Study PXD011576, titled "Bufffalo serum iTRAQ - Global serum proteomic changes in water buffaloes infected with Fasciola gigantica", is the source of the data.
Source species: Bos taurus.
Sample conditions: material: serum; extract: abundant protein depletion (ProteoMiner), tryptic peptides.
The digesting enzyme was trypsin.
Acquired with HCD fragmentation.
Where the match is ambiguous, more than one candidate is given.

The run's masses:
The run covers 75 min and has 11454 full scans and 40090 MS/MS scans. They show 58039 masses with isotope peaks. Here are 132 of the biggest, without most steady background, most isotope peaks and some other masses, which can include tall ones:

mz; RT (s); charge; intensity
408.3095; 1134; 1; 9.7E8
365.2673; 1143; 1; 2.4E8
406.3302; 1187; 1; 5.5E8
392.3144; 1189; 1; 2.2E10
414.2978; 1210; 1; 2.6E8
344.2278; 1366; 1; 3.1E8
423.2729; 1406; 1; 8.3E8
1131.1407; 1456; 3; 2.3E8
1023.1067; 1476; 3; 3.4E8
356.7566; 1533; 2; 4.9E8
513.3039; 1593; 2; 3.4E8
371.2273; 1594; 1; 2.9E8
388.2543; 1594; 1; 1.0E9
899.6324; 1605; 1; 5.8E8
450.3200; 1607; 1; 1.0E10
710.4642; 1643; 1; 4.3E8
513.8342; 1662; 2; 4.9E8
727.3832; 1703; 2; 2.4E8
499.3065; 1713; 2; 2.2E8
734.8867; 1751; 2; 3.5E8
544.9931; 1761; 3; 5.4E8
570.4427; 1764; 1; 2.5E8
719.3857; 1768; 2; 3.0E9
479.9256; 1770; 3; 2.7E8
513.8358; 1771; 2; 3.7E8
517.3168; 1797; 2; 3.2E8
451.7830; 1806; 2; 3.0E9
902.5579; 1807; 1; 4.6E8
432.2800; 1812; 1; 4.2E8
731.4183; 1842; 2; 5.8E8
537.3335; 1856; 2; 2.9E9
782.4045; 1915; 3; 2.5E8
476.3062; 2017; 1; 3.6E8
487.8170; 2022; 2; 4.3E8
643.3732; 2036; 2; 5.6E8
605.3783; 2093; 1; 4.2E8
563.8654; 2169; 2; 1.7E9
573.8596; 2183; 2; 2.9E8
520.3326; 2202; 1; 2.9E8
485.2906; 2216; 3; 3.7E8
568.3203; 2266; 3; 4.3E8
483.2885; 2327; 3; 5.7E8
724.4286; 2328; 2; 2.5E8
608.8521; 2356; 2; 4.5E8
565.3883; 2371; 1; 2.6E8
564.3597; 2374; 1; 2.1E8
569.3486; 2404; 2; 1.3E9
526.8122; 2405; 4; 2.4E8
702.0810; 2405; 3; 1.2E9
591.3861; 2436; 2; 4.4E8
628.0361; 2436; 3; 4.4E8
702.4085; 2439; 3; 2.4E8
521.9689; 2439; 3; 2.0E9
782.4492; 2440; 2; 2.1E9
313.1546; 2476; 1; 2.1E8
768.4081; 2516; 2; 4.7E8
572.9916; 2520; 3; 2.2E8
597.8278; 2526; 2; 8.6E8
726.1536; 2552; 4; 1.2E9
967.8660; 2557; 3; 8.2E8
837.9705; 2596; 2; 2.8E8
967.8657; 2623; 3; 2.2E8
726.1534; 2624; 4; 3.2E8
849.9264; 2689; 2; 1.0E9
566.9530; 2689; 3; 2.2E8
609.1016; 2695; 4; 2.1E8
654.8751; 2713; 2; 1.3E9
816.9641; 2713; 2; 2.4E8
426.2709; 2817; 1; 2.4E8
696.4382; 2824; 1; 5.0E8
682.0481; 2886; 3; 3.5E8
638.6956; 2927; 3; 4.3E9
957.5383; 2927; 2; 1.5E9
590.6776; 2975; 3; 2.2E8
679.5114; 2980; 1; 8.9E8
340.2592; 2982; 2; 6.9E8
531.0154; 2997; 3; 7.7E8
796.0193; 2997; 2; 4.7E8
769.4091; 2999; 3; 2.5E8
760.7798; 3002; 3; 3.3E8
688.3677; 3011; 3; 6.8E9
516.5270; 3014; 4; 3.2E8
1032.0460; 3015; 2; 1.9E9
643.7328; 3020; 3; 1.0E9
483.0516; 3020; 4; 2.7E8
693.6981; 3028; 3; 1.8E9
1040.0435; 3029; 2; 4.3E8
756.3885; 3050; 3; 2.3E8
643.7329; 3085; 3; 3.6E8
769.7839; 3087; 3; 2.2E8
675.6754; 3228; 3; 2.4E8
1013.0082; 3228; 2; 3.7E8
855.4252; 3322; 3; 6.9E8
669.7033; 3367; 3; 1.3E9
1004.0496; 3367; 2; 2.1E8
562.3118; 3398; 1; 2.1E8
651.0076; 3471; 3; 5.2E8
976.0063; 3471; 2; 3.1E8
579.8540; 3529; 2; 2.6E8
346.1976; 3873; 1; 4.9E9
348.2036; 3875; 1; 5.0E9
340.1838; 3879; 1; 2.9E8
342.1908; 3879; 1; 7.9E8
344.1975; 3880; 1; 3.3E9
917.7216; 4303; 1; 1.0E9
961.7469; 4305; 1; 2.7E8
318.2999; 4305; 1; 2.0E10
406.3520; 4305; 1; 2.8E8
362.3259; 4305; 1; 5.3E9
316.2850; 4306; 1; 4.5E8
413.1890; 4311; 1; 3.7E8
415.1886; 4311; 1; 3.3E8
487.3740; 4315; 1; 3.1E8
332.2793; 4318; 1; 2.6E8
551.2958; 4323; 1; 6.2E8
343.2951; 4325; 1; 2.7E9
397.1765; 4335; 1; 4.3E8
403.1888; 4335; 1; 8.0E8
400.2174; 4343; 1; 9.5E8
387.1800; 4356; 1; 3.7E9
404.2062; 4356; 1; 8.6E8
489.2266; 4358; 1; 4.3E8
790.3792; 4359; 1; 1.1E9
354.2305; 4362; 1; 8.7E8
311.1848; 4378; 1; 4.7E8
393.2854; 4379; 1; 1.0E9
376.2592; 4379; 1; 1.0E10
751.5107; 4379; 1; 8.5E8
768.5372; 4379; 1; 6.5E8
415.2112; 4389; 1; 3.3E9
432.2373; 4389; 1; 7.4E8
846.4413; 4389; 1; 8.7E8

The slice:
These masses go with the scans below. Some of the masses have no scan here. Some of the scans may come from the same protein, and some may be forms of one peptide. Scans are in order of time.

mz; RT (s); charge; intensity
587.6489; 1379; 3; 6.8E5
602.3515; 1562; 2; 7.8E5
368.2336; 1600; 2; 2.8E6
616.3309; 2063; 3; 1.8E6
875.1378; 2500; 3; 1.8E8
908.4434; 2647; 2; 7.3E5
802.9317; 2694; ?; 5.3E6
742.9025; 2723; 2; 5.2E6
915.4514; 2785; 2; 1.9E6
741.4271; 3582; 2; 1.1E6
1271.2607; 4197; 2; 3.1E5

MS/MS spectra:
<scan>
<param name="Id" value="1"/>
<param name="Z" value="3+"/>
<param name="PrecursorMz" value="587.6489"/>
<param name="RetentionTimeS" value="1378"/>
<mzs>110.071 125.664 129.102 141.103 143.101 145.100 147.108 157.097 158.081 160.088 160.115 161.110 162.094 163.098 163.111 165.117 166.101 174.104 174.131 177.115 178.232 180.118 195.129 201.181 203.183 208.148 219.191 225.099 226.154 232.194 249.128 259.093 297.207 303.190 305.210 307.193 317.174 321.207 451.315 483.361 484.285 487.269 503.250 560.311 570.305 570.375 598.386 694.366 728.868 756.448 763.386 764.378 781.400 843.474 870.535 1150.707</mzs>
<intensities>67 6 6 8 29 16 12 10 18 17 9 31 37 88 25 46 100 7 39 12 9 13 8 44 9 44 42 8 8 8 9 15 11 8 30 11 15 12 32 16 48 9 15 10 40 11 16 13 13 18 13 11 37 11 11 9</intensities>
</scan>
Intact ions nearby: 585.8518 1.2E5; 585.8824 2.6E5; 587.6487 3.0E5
Matched peaks: 110.071 imm(H), 305.210 cleaved tag, 451.315 y_1, 503.250 b_7++, 598.386 y_2, 694.366 b_4, 756.448 y_4, 763.386 b_5-H2O, 764.378 b_5-NH3, 781.400 b_5, 843.474 y_5
Possible identities:
1) [iTRAQ8plex]-SQSSSHSSAFK[iTRAQ8plex] (high)
Protein: Complement component C6 (C6, Q29RU4, Bos taurus)

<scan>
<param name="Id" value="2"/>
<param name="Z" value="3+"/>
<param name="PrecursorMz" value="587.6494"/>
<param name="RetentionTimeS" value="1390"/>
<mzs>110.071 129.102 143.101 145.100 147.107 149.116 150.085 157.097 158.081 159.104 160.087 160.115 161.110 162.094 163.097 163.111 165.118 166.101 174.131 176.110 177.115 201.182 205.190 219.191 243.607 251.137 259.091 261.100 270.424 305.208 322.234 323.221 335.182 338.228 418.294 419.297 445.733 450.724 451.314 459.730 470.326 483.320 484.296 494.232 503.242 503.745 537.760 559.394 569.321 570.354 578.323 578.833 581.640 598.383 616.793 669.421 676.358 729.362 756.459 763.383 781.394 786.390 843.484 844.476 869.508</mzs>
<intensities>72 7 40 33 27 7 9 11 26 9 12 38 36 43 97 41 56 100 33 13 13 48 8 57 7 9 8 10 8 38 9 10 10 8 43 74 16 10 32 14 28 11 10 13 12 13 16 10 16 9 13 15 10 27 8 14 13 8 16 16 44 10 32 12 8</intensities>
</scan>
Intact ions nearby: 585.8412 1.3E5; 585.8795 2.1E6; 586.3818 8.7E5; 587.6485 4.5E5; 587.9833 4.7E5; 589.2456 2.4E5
The same precursor as scan 1 and at about the same time. Shared peaks include that scan's b_5, b_7++, y_1, y_2, y_4 and y_5.
Matched peaks: 110.071 imm(H), 305.208 cleaved tag, 450.724 b_6-H2O++, 451.314 y_1, 459.730 b_6++, 503.242 b_7++, 503.745 b_7++ isotope, 537.760 b_8-H2O++, 581.640 prec-H2O+++, 598.383 y_2, 669.421 y_3, 676.358 b_4-H2O, 756.459 y_4, 763.383 b_5-H2O, 781.394 b_5, 843.484 y_5
Possible identities:
1) [iTRAQ8plex]-SQSSSHSSAFK[iTRAQ8plex] (high)
Protein: Complement component C6 (C6, Q29RU4, Bos taurus)

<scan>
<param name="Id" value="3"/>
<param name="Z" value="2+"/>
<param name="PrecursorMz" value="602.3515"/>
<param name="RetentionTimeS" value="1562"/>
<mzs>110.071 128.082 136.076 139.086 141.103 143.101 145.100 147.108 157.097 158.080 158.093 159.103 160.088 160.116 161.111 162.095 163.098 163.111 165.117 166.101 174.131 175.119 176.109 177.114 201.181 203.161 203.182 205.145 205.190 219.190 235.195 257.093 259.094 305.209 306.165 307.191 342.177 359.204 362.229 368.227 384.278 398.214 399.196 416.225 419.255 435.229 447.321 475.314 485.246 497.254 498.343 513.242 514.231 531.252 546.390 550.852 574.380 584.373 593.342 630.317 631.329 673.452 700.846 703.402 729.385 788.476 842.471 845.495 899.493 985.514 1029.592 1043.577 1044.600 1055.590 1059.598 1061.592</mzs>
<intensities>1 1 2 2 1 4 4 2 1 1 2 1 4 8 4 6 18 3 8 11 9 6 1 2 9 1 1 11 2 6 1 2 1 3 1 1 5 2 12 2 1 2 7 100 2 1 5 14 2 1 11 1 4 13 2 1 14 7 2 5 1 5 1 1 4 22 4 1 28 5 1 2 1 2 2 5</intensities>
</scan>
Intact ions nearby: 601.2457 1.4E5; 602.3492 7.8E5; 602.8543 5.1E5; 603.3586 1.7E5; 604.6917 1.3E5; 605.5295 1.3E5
Matched peaks: 158.093 y_1-NH3, 175.119 y_1, 305.209 cleaved tag, 342.177 y_3-NH3, 359.204 y_3, 362.229 b_1, 398.214 y_4-H2O, 399.196 y_4-NH3, 416.225 y_4, 447.321 a_2, 475.314 b_2, 513.242 y_5-H2O, 514.231 y_5-NH3, 531.252 y_5, 546.390 a_3, 574.380 b_3, 593.342 prec-H2O++, 630.317 y_6, 673.452 b_4, 729.385 y_7, 788.476 b_5, 842.471 y_8, 845.495 b_6, 1029.592 b_8
Possible identities:
1) [iTRAQ8plex]-GLVVN[Deamidated]GPSR (high)
Protein: Complement component C6 (C6, Q29RU4, Bos taurus)

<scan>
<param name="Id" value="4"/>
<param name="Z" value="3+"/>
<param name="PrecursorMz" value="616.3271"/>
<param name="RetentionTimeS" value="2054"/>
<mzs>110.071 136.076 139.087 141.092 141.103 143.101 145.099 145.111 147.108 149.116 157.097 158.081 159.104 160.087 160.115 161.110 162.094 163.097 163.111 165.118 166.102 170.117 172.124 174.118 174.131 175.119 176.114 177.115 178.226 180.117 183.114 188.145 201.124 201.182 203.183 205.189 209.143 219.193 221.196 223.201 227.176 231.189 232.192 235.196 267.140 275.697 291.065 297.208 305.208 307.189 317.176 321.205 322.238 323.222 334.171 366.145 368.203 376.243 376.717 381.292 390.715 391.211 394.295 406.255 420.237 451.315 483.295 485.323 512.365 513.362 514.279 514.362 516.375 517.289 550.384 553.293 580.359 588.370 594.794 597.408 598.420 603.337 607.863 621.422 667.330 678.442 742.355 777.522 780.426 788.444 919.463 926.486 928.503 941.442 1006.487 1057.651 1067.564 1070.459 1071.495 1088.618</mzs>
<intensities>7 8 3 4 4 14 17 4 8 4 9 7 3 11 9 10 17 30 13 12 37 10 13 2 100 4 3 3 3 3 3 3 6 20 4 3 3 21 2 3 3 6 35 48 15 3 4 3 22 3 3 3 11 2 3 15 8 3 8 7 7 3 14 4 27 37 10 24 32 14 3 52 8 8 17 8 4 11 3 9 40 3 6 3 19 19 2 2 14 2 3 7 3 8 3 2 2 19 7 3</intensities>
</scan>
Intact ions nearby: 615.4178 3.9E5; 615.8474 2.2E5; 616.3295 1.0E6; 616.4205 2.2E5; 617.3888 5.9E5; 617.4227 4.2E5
Matched peaks: 275.697 y_2++, 406.255 b_1, 451.315 y_1, 550.384 y_2, 553.293 b_2, 603.337 b_3-CH4SO, 621.422 y_3, 667.330 b_3, 678.442 y_4, 777.522 y_5, 780.426 b_4, 941.442 b_5, 1067.564 y_7, 1070.459 b_6
Possible identities:
1) [+304.2054]-TM[+15.9949]NIC[+58.0055]EVGAVK[+304.2054] (fairly high)
Protein: Complement component C6 (C6, Q29RU4, Bos taurus)

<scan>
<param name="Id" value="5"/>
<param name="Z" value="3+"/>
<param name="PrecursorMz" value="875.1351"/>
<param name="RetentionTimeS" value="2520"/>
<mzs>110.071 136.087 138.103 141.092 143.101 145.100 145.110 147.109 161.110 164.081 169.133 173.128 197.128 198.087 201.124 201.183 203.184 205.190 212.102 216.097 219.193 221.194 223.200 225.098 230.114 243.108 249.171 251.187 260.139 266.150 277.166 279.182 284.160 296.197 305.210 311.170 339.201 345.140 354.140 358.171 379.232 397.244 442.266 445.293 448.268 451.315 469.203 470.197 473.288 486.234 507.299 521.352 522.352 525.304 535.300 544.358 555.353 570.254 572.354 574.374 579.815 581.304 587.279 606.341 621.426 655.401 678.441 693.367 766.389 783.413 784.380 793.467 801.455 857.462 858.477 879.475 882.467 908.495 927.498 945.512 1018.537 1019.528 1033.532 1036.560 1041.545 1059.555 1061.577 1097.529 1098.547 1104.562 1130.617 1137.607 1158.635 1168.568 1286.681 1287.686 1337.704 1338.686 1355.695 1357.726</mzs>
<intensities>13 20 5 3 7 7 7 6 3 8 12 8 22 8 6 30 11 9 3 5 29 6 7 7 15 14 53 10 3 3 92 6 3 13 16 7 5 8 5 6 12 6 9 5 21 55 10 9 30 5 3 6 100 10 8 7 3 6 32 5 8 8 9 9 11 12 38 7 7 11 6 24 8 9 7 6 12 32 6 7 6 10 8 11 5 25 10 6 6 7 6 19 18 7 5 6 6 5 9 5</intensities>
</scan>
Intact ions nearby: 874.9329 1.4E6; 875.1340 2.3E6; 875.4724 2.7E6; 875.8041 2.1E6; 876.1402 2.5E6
Matched peaks: -
Possible identities: none found

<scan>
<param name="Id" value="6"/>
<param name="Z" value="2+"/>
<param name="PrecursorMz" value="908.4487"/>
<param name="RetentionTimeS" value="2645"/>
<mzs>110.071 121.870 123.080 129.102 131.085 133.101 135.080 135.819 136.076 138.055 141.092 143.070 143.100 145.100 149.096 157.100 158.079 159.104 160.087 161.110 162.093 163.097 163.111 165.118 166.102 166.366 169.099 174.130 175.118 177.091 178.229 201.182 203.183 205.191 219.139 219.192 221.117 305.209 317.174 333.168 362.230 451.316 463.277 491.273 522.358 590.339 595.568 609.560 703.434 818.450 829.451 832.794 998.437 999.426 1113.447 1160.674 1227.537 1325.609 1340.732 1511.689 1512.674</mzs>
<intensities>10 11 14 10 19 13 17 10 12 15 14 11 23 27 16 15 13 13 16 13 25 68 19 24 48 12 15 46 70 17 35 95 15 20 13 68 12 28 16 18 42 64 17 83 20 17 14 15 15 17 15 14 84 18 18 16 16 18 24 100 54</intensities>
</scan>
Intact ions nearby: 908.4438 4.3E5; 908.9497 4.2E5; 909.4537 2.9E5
Matched peaks: 175.118 y_1, 305.209 cleaved tag, 362.230 b_1, 463.277 a_2, 491.273 b_2, 590.339 b_3, 703.434 b_4, 818.450 b_5, 998.437 y_9, 1113.447 y_10, 1325.609 y_12
Possible identities:
1) [+304.2054]-GEVLDNSFTGGVC[+58.0055]R (low)
Protein: Complement component C6 (C6, Q29RU4, Bos taurus), if the peptide is right

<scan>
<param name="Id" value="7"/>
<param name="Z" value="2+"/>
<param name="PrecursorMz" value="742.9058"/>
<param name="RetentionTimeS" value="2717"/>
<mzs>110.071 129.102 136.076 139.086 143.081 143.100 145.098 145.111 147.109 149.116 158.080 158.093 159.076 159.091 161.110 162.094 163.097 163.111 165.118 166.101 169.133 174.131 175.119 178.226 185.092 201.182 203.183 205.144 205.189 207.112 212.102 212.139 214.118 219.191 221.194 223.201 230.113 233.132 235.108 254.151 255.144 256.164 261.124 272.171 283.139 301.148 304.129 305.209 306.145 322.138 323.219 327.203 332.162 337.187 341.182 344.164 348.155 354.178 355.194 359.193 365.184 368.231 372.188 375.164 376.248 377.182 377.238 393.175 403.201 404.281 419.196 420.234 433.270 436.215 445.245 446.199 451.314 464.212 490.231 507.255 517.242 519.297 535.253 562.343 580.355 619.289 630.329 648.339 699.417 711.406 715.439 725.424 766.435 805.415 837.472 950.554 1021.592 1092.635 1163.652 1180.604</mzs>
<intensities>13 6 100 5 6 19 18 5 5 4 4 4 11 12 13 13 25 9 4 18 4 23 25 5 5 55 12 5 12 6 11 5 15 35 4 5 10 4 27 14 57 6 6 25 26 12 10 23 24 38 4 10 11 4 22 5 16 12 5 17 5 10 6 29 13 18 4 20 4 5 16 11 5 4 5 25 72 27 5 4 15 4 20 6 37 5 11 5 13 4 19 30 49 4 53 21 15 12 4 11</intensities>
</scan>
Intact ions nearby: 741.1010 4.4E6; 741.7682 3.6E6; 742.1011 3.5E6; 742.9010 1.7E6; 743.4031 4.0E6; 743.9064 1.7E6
Matched peaks: 136.076 imm(Y), 159.076 b_2, 159.091 imm(W), 214.118 internal AAA, 256.164 internal AAL, 304.129 b_3-H2O, 305.209 cleaved tag, 306.145 internal AYA, 322.138 b_3, 327.203 internal AAAL, 375.164 b_4-H2O, 377.182 internal AYAA, 393.175 b_4, 436.215 a_5, 446.199 b_5-H2O, 451.314 y_1, 464.212 b_5, 507.255 a_6, 517.242 b_6-H2O, 535.253 b_6, 562.343 y_2-H2O, 580.355 y_2, 630.329 b_7-H2O, 648.339 b_7, 766.435 y_3, 837.472 y_4, 950.554 y_5, 1021.592 y_6, 1092.635 y_7, 1163.652 y_8
Possible identities:
1) SAYAAALAWEK[iTRAQ8plex] (high)
Protein: Complement component C6 (C6, Q29RU4, Bos taurus)

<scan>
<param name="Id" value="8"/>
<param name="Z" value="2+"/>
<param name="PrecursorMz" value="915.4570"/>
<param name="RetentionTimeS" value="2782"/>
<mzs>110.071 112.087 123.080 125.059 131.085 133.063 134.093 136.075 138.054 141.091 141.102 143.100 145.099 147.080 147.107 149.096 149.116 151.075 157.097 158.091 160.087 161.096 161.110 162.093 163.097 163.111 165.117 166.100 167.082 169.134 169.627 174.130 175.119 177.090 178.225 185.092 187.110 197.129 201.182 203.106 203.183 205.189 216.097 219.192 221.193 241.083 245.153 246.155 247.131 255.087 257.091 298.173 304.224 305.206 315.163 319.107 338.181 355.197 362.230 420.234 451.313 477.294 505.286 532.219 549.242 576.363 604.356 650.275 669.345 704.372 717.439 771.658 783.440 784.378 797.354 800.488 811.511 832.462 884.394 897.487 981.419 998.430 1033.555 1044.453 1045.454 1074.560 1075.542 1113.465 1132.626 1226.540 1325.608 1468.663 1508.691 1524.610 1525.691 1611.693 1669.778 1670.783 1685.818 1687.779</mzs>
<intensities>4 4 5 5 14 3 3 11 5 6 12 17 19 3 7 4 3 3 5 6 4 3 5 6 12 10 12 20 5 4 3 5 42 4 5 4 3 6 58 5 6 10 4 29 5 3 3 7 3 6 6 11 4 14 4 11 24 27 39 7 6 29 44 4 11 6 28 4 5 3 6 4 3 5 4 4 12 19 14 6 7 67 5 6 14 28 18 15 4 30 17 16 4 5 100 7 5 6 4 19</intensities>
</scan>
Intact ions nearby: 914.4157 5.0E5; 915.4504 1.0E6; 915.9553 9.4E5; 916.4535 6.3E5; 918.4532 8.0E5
Matched peaks: 112.087 imm(R-NH3), 158.091 y_1-NH3, 175.119 y_1, 216.097 internal TGG, 315.163 internal TGGV, 319.107 y_2-NH3, 362.230 b_1, 477.294 a_2, 505.286 b_2, 532.219 y_5-NH3, 549.242 y_5, 576.363 a_3, 604.356 b_3, 717.439 b_4, 797.354 y_7, 832.462 b_5, 884.394 y_8, 981.419 y_9-NH3, 998.430 y_9, 1033.555 b_7, 1113.465 y_10, 1226.540 y_11, 1325.608 y_12, 1468.663 y_13
Possible identities:
1) [+304.2054]-GE[+14.0157]VLDNSFTGGVC[+58.0055]R (low)
Protein: Complement component C6 (C6, Q29RU4, Bos taurus), if the peptide is right

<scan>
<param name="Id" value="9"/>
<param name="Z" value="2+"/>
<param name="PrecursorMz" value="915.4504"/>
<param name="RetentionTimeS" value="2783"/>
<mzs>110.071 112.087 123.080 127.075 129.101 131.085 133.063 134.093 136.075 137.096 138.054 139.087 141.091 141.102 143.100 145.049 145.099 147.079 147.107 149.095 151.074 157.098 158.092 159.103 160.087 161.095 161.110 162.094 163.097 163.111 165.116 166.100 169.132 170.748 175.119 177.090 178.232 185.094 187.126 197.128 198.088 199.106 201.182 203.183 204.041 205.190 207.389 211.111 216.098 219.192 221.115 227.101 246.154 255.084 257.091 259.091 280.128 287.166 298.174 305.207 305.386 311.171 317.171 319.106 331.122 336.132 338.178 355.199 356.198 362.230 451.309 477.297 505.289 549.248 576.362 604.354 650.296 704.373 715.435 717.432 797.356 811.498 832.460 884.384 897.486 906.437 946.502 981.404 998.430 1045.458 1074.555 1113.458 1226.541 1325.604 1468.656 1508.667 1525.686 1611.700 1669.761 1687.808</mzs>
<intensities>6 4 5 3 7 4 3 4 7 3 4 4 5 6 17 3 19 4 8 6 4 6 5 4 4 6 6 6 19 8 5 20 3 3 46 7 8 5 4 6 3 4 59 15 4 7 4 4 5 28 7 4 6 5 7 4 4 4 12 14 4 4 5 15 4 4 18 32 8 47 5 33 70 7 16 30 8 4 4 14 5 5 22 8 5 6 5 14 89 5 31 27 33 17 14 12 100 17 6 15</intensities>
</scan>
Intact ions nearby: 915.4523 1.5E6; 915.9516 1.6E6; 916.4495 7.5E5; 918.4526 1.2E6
Matched peaks: 112.087 imm(R-NH3), 158.092 y_1-NH3, 175.119 y_1, 198.088 internal TGG-H2O, 216.098 internal TGG, 319.106 y_2-NH3, 336.132 y_2, 362.230 b_1, 477.297 a_2, 505.289 b_2, 549.248 y_5, 576.362 a_3, 604.354 b_3, 650.296 y_6, 717.432 b_4, 797.356 y_7, 832.460 b_5, 884.384 y_8, 906.437 prec-H2O++, 946.502 b_6, 981.404 y_9-NH3, 998.430 y_9, 1113.458 y_10, 1226.541 y_11, 1325.604 y_12, 1468.656 y_13
Possible identities:
1) [+304.2054]-GE[+14.0157]VLDNSFTGGVC[+58.0055]R (low)
Protein: Complement component C6 (C6, Q29RU4, Bos taurus), if the peptide is right

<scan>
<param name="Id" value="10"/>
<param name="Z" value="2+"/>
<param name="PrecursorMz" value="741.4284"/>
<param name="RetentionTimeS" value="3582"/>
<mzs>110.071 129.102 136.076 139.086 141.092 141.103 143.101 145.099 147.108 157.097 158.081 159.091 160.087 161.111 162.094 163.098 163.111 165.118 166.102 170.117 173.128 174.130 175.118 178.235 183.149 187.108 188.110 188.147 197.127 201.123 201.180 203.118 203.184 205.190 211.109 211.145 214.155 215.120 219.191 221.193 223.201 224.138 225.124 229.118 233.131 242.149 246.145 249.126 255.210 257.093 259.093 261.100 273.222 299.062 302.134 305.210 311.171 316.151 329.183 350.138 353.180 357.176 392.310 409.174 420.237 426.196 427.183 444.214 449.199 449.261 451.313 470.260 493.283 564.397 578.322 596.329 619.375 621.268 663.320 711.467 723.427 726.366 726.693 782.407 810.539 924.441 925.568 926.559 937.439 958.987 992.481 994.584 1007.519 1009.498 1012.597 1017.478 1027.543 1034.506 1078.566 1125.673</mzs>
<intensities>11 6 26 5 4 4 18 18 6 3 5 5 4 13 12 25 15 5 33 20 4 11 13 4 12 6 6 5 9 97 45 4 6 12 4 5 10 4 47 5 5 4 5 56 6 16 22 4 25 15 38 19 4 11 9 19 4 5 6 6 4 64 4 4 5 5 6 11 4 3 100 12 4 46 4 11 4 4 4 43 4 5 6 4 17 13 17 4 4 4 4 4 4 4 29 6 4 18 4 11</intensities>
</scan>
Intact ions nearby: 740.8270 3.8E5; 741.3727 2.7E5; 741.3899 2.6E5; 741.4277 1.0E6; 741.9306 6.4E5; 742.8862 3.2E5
Matched peaks: 201.123 a_2, 211.109 b_2-H2O, 229.118 b_2, 302.134 internal SDV, 305.210 cleaved tag, 316.151 internal LSD, 329.183 a_3, 357.176 b_3, 451.313 y_1, 470.260 b_4, 564.397 y_2, 711.467 y_3, 810.539 y_4, 925.568 y_5, 994.584 y_6-H2O, 1012.597 y_6, 1125.673 y_7
Possible identities:
1) DLQLSDVFLK[iTRAQ8plex] (high)
Protein: Complement component C6 (C6, Q29RU4, Bos taurus)

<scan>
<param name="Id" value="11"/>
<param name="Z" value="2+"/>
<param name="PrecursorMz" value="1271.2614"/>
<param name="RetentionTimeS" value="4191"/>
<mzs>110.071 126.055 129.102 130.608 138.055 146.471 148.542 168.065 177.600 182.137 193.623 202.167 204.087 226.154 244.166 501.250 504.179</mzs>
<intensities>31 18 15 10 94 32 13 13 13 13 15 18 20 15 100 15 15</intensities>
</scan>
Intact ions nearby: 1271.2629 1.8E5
Matched peaks: -
Possible identities: not identified

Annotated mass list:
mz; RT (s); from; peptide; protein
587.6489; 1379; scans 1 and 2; [iTRAQ8plex]-SQSSSHSSAFK[iTRAQ8plex]; C6
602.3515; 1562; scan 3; [iTRAQ8plex]-GLVVN[Deamidated]GPSR; C6
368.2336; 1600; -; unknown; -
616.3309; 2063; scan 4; [+304.2054]-TM[+15.9949]NIC[+58.0055]EVGAVK[+304.2054]; C6
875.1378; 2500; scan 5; unknown; -
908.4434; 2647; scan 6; [+304.2054]-GEVLDNSFTGGVC[+58.0055]R (uncertain); C6, if the peptide is right
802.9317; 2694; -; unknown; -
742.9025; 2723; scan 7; SAYAAALAWEK[iTRAQ8plex]; C6
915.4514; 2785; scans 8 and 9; [+304.2054]-GE[+14.0157]VLDNSFTGGVC[+58.0055]R (only a guess); C6, if the peptide is right
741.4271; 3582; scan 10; DLQLSDVFLK[iTRAQ8plex]; C6
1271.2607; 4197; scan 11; unknown; -

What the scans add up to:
- Scans 1, 2, 3, 4, 7 and 10: 5 peptides of Complement component C6 (C6, Q29RU4, Bos taurus). These scans cover residues 290-300, 331-340, 449-459, 735-743 and 908-918 of its 932 residues. Scans 6, 8 and 9 may belong here too.